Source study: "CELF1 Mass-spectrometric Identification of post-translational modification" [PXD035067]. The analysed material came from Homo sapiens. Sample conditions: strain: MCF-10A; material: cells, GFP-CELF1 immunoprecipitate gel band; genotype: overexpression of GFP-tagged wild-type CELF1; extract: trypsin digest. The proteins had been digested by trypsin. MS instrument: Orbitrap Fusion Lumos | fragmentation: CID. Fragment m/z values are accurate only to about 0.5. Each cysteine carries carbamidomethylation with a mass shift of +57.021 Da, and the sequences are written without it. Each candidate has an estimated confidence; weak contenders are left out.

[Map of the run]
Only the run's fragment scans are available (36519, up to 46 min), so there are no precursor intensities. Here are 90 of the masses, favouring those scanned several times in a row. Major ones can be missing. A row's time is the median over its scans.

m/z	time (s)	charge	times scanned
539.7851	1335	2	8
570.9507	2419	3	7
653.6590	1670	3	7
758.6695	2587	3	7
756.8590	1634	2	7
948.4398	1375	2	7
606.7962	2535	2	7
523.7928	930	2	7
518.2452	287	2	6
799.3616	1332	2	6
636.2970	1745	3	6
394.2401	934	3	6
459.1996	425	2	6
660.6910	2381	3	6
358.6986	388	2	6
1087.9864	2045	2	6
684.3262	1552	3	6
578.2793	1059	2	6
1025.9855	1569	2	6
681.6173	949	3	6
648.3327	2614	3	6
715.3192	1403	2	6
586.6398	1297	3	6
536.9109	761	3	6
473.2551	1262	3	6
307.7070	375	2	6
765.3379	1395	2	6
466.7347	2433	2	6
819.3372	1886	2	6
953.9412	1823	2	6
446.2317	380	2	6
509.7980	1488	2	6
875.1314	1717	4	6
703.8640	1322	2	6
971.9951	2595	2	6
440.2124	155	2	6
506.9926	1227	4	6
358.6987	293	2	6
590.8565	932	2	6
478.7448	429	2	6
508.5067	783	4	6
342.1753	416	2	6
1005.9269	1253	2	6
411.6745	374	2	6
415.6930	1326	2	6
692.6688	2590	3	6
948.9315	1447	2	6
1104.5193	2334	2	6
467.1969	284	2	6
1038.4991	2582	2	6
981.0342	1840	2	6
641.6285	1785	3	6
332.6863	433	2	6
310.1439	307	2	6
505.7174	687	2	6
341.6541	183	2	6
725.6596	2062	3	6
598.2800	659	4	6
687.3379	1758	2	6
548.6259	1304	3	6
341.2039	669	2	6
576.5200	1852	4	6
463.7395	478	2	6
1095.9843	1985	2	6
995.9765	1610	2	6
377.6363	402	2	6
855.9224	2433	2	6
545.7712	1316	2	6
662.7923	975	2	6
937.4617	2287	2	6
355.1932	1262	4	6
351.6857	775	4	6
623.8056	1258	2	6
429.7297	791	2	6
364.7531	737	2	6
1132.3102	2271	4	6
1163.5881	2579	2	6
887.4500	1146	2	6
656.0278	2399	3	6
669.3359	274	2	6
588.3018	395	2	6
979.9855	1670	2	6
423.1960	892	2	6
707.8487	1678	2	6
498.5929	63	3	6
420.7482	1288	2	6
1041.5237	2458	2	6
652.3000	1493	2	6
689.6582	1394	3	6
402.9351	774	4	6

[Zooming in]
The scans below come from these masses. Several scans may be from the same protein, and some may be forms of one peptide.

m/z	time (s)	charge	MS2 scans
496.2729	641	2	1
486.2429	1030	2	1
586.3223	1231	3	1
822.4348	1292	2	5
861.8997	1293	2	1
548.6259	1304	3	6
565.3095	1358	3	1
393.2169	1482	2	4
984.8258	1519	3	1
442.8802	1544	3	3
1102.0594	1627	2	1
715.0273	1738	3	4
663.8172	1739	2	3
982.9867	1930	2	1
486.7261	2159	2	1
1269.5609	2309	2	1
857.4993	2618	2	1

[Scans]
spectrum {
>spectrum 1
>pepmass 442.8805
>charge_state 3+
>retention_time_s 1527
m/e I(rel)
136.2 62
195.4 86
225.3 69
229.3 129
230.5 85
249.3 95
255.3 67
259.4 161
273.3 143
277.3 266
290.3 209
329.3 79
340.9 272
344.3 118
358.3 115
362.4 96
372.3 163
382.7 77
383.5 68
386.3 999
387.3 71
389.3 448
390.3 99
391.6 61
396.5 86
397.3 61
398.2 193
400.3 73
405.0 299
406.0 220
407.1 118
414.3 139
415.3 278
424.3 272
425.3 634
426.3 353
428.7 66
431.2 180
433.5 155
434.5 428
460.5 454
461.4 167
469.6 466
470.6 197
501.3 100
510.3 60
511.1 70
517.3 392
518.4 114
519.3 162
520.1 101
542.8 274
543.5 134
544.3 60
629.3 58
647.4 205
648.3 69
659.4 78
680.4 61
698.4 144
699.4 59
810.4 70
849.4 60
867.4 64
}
Rank 1: M[Oxidation]QEIYQELTR
Match confidence: more likely than not
Next best: n/a
Source protein: CD209 antigen (CD209, Q9NNX6), if the peptide is right
Annotation: b7^2 = 469.6; y3 = 389.3; b8-18^2 or y8-18^2 = 517.3; y3-17 = 372.3; y4-17 or b4-17 = 501.3; y3 iso1 = 390.3; y3^2 = 195.4; Y immonium = 136.2; y5-17 = 629.3

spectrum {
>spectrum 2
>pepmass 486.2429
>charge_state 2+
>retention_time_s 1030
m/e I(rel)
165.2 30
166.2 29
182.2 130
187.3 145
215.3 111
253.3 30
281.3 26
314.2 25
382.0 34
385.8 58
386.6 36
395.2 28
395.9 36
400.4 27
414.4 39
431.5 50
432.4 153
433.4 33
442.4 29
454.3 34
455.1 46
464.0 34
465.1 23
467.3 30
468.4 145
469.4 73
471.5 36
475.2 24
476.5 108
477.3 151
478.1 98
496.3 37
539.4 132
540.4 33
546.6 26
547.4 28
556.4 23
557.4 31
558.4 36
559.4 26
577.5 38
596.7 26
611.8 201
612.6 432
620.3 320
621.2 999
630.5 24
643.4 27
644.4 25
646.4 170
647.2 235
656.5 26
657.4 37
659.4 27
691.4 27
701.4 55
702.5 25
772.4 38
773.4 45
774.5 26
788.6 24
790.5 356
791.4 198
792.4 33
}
Rank 1: AKEFTNVY
Match confidence: almost certain
Next best: n/a
Source protein: Polyadenylate-binding protein 1 (PABPC1, P11940) (or a close relative)
Annotation: b7 = 790.5; b7 iso1 = 791.4; precursor-18^2 = 477.3; y1 or b2-18 = 182.2; b4 = 476.5; b7-17 = 773.4; b5 = 577.5; y4 = 496.3; y3 = 395.2; b6 = 691.4; y5 = 643.4; b7-17 iso1 = 774.5; y2 = 281.3

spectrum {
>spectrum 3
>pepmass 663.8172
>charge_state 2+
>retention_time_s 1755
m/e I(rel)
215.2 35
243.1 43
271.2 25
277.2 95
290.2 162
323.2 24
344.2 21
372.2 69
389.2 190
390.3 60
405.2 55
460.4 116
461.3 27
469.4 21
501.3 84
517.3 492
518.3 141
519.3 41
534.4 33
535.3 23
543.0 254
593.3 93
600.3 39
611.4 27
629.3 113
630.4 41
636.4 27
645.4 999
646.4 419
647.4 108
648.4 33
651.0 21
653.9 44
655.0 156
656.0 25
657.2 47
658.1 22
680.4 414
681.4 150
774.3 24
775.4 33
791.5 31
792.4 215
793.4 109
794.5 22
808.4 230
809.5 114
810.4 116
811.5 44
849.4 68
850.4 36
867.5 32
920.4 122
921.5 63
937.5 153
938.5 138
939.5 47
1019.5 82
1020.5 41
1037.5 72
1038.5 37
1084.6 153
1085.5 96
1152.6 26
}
Rank 1: M[Oxidation]QEIYQELTR
Match confidence: highly likely
Next best: n/a
Source protein: CD209 antigen (CD209, Q9NNX6)
Annotation: y8-18^2 = 517.3; y5 = 646.4; y6-17 or b6-17 = 792.4; y3 = 389.2; precursor-18^2 = 655.0; b5 = 681.4; b4 or y4 = 518.3; b7 = 938.5; b7-18 = 920.4; y6 or b6 = 809.5; y5-17 = 629.3; y5 iso1 = 647.4; b4-17 or y4-17 = 501.3; y3-17 = 372.2; y3 iso1 = 390.3; b3 = 405.2; b7 iso1 = 939.5; y5-17 iso1 = 630.4; b9 = 1152.6

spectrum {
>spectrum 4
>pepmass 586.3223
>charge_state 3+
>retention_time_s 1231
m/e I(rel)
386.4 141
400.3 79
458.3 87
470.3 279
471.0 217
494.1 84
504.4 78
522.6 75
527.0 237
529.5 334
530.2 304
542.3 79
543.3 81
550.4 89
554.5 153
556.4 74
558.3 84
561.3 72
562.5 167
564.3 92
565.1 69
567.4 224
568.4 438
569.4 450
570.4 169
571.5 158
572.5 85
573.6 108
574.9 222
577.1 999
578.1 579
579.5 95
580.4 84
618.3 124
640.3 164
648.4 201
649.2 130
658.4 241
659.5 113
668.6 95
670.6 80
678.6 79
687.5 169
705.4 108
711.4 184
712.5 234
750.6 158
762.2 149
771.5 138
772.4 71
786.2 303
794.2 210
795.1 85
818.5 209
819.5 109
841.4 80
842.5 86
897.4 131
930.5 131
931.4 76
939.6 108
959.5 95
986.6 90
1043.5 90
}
Rank 1: GIYKQDLPALEEKPR
Match confidence: almost certain
Next best: n/a
Source protein: Heat shock 70 kDa protein 4 (HSPA4, P34932)
Annotation: y4 = 529.5; y8^2 = 470.3; y5 = 658.4; y9^2 = 527.0; y12^2 = 712.5; y13^2 = 794.2; b7 = 818.5; y11^2 = 648.4; y6 = 771.5; y5 iso1 = 659.5; b7 iso1 = 819.5; y8 = 939.6; b6 = 705.4; b9 = 986.6; b10^2 = 550.4; b8^2 = 458.3; y7 = 842.5; b9^2 = 494.1; y3 = 400.3; y6 iso1 = 772.4

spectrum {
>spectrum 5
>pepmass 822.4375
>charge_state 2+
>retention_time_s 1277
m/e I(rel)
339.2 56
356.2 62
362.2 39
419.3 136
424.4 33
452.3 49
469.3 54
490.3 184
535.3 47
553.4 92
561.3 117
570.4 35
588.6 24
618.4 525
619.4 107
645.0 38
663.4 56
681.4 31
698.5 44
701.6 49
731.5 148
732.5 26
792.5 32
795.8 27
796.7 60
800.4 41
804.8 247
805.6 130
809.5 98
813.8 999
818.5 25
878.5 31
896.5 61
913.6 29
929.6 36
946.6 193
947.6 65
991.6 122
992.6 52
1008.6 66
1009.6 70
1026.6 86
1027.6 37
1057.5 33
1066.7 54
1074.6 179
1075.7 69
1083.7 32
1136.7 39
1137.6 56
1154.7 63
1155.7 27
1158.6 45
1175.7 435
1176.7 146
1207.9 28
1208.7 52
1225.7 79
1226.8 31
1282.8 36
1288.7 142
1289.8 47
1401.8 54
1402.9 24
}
Rank 1: QAN[Deamidated]RLLESQLQSQK
Match confidence: about even
Next best: QAN[Deamidated]RLLESLQQSQK [less likely]
Source protein: Unconventional myosin-Va (MYO5A, Q9Y4I1), if the peptide is right
Annotation, assuming the first: precursor-18^2 = 813.8; y4 = 490.3; y6 = 731.5; b7-17 = 809.5; b10 = 1154.7; b8-17 = 896.5; b10-17 = 1137.6; y7-18 = 800.4; b10-18 = 1136.7; y3 = 362.2; y8-18 = 929.6; b11 = 1282.8; b8 = 913.6; y6 iso1 = 732.5; y7 = 818.5

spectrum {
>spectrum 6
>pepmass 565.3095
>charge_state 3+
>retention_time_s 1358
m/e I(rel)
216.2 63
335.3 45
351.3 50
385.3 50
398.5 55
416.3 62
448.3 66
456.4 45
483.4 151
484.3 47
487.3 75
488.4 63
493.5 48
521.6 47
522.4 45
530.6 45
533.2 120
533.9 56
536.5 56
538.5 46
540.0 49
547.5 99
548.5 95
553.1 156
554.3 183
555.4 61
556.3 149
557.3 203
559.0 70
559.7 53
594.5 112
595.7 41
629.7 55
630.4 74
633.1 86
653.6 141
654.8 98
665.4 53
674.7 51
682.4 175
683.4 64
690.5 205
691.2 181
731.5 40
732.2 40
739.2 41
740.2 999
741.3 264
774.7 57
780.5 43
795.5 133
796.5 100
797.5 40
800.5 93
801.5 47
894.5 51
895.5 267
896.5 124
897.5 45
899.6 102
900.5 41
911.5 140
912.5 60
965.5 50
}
Rank 1: SKVDEAVAVLQAHQAK
Match confidence: almost certain
Next best: n/a
Source protein: Polyadenylate-binding protein 1 (PABPC1, P11940) (or a close relative)
Annotation: y14^2 = 740.2; y13^2 = 690.5; y5 = 554.3; y6 = 682.4; y4 or y9^2 = 483.4; y7 = 795.5; y10^2 = 533.2; b9 = 899.6; b8 = 800.5; y12^2 = 633.1; b6 = 630.4; y6 iso1 = 683.4; b2 = 216.2; y5 iso1 = 555.4; b15^2 = 774.7; y8 = 894.5; y9 = 965.5; b8 iso1 = 801.5; b9 iso1 = 900.5

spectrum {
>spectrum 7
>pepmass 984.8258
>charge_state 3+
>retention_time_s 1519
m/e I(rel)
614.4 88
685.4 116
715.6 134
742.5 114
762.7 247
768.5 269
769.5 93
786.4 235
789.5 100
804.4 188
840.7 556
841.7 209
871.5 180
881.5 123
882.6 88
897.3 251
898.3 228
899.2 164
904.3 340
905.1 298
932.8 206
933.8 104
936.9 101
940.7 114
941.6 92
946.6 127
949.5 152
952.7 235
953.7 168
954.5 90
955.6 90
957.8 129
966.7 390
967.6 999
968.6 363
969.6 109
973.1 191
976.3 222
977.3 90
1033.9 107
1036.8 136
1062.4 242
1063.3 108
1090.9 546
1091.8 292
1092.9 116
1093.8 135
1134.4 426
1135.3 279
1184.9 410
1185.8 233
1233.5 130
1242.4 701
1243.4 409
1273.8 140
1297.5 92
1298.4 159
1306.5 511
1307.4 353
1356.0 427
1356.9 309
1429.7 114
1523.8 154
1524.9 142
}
Rank 1: IEVQDTSGGTTALRPSASTQALSSSVSSSK
Match confidence: almost certain
Next best: n/a
Source protein: DNA damage-binding protein 1 (DDB1, Q16531)
Annotation: y26^2 = 1242.4; y17^2 = 840.7; y23^2 = 1090.9; y27^2 = 1306.5; y28^2 = 1356.0; y24^2 = 1134.4; y25^2 = 1184.9; y28^3 = 904.3; y8 = 768.5; y18^2 = 897.3; y16^2 = 762.7; y10 = 952.7; y19^2 = 932.8; y10 iso1 = 953.7; y16 = 1523.8; y16 iso1 = 1524.9; b21^2 = 1036.8; b14^2 = 715.6; y9 = 881.5; b14 = 1429.7; y21^2 = 1033.9; b19^2 = 936.9; y8 iso1 = 769.5; y9 iso1 = 882.6

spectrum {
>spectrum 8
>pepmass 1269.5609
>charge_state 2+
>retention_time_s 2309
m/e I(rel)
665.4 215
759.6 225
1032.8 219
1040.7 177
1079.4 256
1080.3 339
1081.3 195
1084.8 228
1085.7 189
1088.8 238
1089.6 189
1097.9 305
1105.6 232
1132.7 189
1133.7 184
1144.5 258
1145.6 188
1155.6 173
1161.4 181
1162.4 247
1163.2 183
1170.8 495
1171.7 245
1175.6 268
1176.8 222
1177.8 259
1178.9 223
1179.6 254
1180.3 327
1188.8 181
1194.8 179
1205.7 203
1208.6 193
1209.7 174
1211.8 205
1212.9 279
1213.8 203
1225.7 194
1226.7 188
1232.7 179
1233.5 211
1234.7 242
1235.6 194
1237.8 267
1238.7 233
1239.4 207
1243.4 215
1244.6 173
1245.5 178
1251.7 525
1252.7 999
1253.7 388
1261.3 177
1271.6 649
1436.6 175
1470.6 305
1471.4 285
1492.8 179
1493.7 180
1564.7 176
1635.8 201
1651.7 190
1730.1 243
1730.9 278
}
Rank 1: GKNQAFIEMNTEEAANTMVNYY
Match confidence: about even
Next best: n/a
Source protein: Polypyrimidine tract-binding protein 1 (PTBP1, P26599), if the peptide is right
Annotation: b20^2 = 1097.9; y10 = 1175.6; b11 = 1234.7; a10 = 1105.6; b7 = 759.6; y10 iso1 = 1176.8; b11 iso1 = 1235.6; b13 iso1 = 1493.7; b13 = 1492.8

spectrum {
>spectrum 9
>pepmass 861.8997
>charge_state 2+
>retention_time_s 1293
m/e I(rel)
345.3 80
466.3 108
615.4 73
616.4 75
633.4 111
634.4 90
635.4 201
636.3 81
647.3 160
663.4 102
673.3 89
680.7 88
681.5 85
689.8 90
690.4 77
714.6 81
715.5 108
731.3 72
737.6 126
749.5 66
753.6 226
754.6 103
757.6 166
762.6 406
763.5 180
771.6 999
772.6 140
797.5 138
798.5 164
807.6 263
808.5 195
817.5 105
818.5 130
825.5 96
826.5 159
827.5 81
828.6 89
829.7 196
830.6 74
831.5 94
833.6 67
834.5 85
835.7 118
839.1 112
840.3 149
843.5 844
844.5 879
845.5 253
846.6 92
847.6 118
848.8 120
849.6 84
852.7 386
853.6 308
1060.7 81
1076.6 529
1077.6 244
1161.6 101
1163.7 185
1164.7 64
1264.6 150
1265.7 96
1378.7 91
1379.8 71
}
Rank 1: AQAYQTGKDISTNYY
Match confidence: almost certain
Next best: n/a
Source protein: Endoplasmin (HSP90B1, P14625)
Annotation: b14^2 = 771.6; b10 = 1076.6; y13^2 = 762.6; precursor-18^2 = 852.7; b10 iso1 = 1077.6; a6 = 635.4; b11 = 1163.7; y5 = 647.3; y14^2 = 826.5; b12 = 1264.6; b6 = 663.4; y10 = 1161.6; b12 iso1 = 1265.7; b8-17 = 831.5; b13 = 1378.7; y9 = 1060.7; y2 = 345.3; b13 iso1 = 1379.8; b11 iso1 = 1164.7

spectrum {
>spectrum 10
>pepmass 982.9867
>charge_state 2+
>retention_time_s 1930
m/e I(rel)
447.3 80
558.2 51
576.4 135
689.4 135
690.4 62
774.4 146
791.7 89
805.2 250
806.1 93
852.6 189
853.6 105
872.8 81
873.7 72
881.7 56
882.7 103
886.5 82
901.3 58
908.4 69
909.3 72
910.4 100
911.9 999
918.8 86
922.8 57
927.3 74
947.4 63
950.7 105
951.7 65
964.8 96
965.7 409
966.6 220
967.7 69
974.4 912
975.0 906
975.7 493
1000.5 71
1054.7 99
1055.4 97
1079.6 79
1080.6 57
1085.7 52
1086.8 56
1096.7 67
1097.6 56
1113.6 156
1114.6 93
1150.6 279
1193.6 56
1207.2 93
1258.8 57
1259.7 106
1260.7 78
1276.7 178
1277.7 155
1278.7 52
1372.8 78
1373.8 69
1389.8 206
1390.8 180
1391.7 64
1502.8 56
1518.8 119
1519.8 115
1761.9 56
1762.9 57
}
Rank 1: QIDREMLNLYIENEGK
Match confidence: almost certain
Next best: n/a
Source protein: Heat shock 70 kDa protein 4 (HSPA4, P34932)
Annotation: precursor-18^2 = 974.4; y8 = 965.7; y13^2 = 805.2; y8 iso1 = 966.6; b11 = 1389.8; y7 = 852.6; b11 iso1 = 1390.8; b10 = 1276.7; b9 = 1113.6; b10 iso1 = 1277.7; y5 = 576.4; y6 = 689.4; b12 = 1518.8; b12 iso1 = 1519.8; b10-17 = 1259.7; y7 iso1 = 853.6; b9 iso1 = 1114.6; b7 = 886.5; y4 = 447.3; y9 = 1079.6; b10-17 iso1 = 1260.7; b11-17 = 1372.8; b8 = 1000.5; b11-17 iso1 = 1373.8; b9-17 = 1096.7; y6 iso1 = 690.4; b10-18 = 1258.8; b14 iso1 = 1762.9; y9 iso1 = 1080.6; b14^2 = 881.7; b9-17 iso1 = 1097.6; b14 = 1761.9; a9 = 1085.7

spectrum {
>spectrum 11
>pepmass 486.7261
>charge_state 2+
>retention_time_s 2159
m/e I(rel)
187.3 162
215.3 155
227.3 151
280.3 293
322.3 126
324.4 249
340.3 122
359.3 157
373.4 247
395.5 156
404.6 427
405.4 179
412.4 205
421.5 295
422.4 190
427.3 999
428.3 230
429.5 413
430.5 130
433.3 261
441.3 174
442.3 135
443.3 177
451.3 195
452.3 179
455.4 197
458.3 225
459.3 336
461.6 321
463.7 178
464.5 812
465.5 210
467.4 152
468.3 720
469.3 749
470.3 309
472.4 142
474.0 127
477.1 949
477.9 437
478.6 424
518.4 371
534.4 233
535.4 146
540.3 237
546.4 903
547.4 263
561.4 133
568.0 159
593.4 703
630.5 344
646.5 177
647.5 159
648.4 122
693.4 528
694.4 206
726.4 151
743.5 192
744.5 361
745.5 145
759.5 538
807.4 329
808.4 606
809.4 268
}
Rank 1: VFDAIM[Oxidation]NF
Match confidence: almost certain
Next best: n/a
Source protein: Elongation factor 2 (EEF2, P13639)
Annotation: y3 = 427.3; b5 = 546.4; b6 = 693.4; b7 = 807.4; y2 = 280.3; b5 iso1 = 547.4; b4 = 433.3; y4 = 540.3; y3 iso1 = 428.3; b6 iso1 = 694.4; y6 = 726.4

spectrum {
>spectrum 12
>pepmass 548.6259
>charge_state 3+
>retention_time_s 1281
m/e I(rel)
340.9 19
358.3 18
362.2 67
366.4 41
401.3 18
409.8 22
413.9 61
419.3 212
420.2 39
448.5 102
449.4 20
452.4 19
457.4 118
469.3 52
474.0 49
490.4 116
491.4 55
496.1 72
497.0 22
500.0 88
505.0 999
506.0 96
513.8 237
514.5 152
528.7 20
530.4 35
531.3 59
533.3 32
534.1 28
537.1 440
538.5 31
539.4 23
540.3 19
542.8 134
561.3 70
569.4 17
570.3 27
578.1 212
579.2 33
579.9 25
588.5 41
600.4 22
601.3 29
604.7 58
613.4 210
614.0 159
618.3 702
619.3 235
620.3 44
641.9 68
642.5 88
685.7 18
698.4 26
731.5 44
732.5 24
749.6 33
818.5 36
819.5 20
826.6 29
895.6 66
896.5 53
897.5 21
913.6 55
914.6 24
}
Rank 1: QAN[Deamidated]RLLESQLQSQK
Match confidence: about even
Next best: Q[Deamidated]ANRLLESLQQSQK [less likely]; Q[Deamidated]ANRLLESQLQSQK [less likely]
Source protein: Unconventional myosin-Va (MYO5A, Q9Y4I1), if the peptide is right
Annotation, assuming the first: b10^2 = 578.1; precursor-18^3 = 542.8; b8^2 = 457.4; y4 = 490.4; b8-18^2 = 448.5; y3 = 362.2; b8 = 913.6; y6 = 731.5; y7 = 818.5; b7 = 826.6; b8 iso1 = 914.6; y6 iso1 = 732.5; y7^2 = 409.8; y7 iso1 = 819.5

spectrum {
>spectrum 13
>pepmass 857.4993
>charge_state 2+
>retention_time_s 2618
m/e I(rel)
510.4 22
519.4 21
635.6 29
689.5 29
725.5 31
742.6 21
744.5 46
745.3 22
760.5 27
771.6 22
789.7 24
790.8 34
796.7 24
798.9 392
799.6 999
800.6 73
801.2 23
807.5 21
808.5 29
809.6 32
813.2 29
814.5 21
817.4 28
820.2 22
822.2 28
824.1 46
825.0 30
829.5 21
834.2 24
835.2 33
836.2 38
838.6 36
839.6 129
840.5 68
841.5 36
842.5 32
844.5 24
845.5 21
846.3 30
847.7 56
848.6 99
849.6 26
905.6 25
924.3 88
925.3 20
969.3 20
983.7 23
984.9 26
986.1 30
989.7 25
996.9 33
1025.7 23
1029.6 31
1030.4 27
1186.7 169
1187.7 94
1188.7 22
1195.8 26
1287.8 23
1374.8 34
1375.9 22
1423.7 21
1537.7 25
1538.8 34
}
Rank 1: ILISTPESLAGILGTTK
Match confidence: highly likely
Next best: n/a
Source protein: Melanoma-associated antigen D1 (MAGED1, Q9Y5V3)
Annotation: y12 = 1186.7; precursor-18^2 = 848.6; y12 iso1 = 1187.7; y14 = 1374.8; y7 = 689.5; y8 = 760.5; b12 = 1195.8; y13 = 1287.8; b10 = 1025.7; y14 iso1 = 1375.9; b5-18 = 510.4; y5 = 519.4; y8-18 = 742.6

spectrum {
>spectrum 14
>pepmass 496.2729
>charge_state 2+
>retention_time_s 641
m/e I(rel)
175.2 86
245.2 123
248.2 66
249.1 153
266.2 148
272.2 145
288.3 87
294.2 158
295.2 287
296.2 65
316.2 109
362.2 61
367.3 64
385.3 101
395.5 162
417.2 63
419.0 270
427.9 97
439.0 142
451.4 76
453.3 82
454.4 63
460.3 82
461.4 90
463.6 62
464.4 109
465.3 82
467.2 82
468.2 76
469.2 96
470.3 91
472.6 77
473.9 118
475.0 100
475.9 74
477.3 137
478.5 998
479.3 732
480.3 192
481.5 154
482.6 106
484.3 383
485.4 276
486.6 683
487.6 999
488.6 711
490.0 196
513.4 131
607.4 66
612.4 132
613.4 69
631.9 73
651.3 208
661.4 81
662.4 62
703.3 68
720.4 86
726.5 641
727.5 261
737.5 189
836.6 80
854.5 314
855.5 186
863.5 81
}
Rank 1: HQNVQLPR
Match confidence: almost certain
Next best: n/a
Source protein: Polypyrimidine tract-binding protein 1 (PTBP1, P26599)
Annotation: precursor-18^2 = 487.6; y6 = 726.5; y7 = 854.5; y6 iso1 = 727.5; y7 iso1 = 855.5; b2-17 = 249.1; b2 = 266.2; y2 = 272.2; y5 = 612.4; y4 = 513.4; y3 = 385.3; y7^2 = 427.9; b4-18 = 461.4; y1 = 175.2; b6 = 720.4; y5 iso1 = 613.4; b6-17 = 703.3; b2-18 = 248.2; b5 = 607.4; y3-18 = 367.3; b3-18 = 362.2

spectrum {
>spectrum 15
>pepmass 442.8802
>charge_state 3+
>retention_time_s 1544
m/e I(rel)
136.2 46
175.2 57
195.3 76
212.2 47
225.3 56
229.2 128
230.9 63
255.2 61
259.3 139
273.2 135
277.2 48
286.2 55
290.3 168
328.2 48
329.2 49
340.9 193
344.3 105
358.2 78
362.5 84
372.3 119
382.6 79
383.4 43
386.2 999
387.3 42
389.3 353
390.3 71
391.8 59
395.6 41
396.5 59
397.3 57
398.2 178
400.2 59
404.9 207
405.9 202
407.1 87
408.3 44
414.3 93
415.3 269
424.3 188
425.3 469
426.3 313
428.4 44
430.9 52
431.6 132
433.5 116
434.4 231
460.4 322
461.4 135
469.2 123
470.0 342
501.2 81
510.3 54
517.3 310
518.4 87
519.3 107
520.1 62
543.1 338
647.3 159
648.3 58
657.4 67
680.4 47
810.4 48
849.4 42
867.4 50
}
Rank 1: M[Oxidation]QEIYQELTR
Match confidence: about even
Next best: n/a
Source protein: CD209 antigen (CD209, Q9NNX6), if the peptide is right
Annotation: y3 = 389.3; b7^2 = 470.0; b8-18^2 or y8-18^2 = 517.3; y3-17 = 372.3; b4-17 or y4-17 = 501.2; y3 iso1 = 390.3; y1 = 175.2; Y immonium = 136.2

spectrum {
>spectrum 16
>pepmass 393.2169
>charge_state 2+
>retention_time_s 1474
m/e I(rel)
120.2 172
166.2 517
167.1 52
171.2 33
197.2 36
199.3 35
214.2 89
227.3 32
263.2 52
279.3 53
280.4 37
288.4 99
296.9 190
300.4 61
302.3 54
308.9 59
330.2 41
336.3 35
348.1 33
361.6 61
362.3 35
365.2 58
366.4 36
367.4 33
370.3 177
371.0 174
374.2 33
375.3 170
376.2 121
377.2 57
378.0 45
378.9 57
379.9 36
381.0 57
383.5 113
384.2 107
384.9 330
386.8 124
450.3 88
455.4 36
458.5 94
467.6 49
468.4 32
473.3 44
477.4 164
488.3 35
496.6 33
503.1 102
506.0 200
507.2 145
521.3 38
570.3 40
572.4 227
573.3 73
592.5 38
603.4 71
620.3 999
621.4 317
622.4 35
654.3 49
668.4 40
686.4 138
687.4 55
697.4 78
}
Rank 1: VNVHGIF
Match confidence: almost certain
Next best: n/a
Source protein: Heat shock 70 kDa protein 4 (HSPA4, P34932)
Annotation: b6 = 620.3; y1 = 166.2; b6 iso1 = 621.4; y5 = 572.4; F immonium = 120.2; y6 = 686.4; precursor-18^2 = 384.2; b2 = 214.2; b4 = 450.3; y5 iso1 = 573.3; b6-17 = 603.4; y6 iso1 = 687.4; y2 = 279.3; y4 = 473.3; y3 = 336.3

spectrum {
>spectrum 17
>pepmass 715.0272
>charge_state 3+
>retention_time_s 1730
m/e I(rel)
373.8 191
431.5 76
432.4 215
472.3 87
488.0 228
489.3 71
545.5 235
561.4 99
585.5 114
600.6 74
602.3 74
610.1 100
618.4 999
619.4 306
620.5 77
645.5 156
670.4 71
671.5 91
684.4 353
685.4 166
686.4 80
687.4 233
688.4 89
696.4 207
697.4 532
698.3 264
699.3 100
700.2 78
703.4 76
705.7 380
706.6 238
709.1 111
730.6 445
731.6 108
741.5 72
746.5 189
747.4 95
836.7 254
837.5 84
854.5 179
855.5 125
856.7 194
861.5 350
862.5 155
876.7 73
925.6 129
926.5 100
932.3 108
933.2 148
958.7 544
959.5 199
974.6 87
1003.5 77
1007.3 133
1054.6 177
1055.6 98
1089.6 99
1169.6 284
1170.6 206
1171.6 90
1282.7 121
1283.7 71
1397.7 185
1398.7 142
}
Rank 1: ARPFPDGLAEDIDKGEVSAR
Match confidence: almost certain
Next best: n/a
Source protein: Elongation factor 2 (EEF2, P13639)
Annotation: y6 = 618.4; y18^2 = 958.7; y14^2 = 730.6; b6 = 684.4; y8 = 861.5; y6 iso1 = 619.4; b11 = 1169.6; y16^2 = 836.7; y10^2 = 545.5; y4 = 432.4; b11 iso1 = 1170.6; b16^2 = 856.7; y7^2 = 373.8; y7 = 746.5; b13 = 1397.7; b8 = 854.5; b10 = 1054.6; b6 iso1 = 685.4; y12^2 = 645.5; y8 iso1 = 862.5; b13 iso1 = 1398.7; b9 = 925.6; b8 iso1 = 855.5; b12 = 1282.7; b11^2 = 585.5; precursor-18^3 = 709.1; y11^2 = 610.1; y5 = 561.4; y10 = 1089.6; b10 iso1 = 1055.6; y7 iso1 = 747.4; y9 = 974.6; b4 = 472.3; y8^2 = 431.5; b7 = 741.5; b12 iso1 = 1283.7

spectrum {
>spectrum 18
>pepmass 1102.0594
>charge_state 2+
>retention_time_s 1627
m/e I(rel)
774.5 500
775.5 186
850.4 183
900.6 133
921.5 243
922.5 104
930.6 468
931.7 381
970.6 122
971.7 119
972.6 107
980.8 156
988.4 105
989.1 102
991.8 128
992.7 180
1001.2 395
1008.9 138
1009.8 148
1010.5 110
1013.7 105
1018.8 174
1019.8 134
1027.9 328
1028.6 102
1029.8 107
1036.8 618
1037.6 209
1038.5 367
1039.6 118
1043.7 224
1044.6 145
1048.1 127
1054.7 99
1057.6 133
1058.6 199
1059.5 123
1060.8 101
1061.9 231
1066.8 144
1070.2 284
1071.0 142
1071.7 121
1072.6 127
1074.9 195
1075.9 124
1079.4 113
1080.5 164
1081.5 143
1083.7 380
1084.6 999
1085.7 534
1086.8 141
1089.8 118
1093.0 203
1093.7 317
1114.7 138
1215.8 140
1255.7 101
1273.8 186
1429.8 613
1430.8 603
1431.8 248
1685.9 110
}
Rank 1: IEVQDTSGGTTALRPSASTQAL
Match confidence: highly likely
Next best: n/a
Source protein: DNA damage-binding protein 1 (DDB1, Q16531)
Annotation: b21^2 or y21-18^2 = 1036.8; b14 = 1429.8; y15 = 1430.8; y8 = 774.5; y9 = 930.6; b20^2 = 1001.2; y15 iso1 = 1431.8; y10 = 1043.7; y8 iso1 = 775.5; b13 = 1273.8; y10 iso1 = 1044.6; y12 = 1215.8; y11 = 1114.7; b11-17 = 1072.6; b10-18 = 970.6; b11-18 = 1071.7; b10 = 988.4; b13-18 = 1255.7

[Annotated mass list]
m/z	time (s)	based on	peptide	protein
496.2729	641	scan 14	HQNVQLPR	PTBP1
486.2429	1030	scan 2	AKEFTNVY	PABPC1 (or a close relative)
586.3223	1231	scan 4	GIYKQDLPALEEKPR	HSPA4
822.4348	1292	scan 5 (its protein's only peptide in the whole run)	QAN[Deamidated]RLLESQLQSQK (only a guess)	MYO5A, if the peptide is right (rests on one peptide)
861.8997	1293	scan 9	AQAYQTGKDISTNYY	HSP90B1
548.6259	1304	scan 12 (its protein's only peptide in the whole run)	QAN[Deamidated]RLLESQLQSQK (uncertain)	MYO5A, if the peptide is right (rests on one peptide)
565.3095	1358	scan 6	SKVDEAVAVLQAHQAK	PABPC1 (or a close relative)
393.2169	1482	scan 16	VNVHGIF	HSPA4
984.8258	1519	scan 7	IEVQDTSGGTTALRPSASTQALSSSVSSSK	DDB1
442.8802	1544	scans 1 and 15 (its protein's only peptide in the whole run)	M[Oxidation]QEIYQELTR (uncertain)	CD209, if the peptide is right (rests on one peptide)
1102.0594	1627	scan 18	IEVQDTSGGTTALRPSASTQAL	DDB1
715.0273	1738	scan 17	ARPFPDGLAEDIDKGEVSAR	EEF2
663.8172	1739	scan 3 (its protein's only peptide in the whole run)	M[Oxidation]QEIYQELTR	CD209 (rests on one peptide)
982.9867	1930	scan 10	QIDREMLNLYIENEGK	HSPA4
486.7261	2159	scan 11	VFDAIM[Oxidation]NF	EEF2
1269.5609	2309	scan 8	GKNQAFIEMNTEEAANTMVNYY (uncertain)	PTBP1, if the peptide is right
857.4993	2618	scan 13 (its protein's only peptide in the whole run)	ILISTPESLAGILGTTK	MAGED1 (rests on one peptide)

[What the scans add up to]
- Scans 2 and 6: 2 peptides of Polyadenylate-binding protein 1 (PABPC1, P11940). These scans cover residues 187-194 and 605-620 of its 636 residues. Each could also come from a close relative.
- Scans 4, 10 and 16: 3 peptides of Heat shock 70 kDa protein 4 (HSPA4, P34932). These scans cover residues 182-196, 484-490 and 588-603 of its 840 residues.
- Scans 7 and 18: 2 peptides of DNA damage-binding protein 1 (DDB1, Q16531). These scans cover residues 740-769 of its 1140 residues.
- Scans 11 and 17: 2 peptides of Elongation factor 2 (EEF2, P13639). These scans cover residues 300-307 and 606-625 of its 858 residues.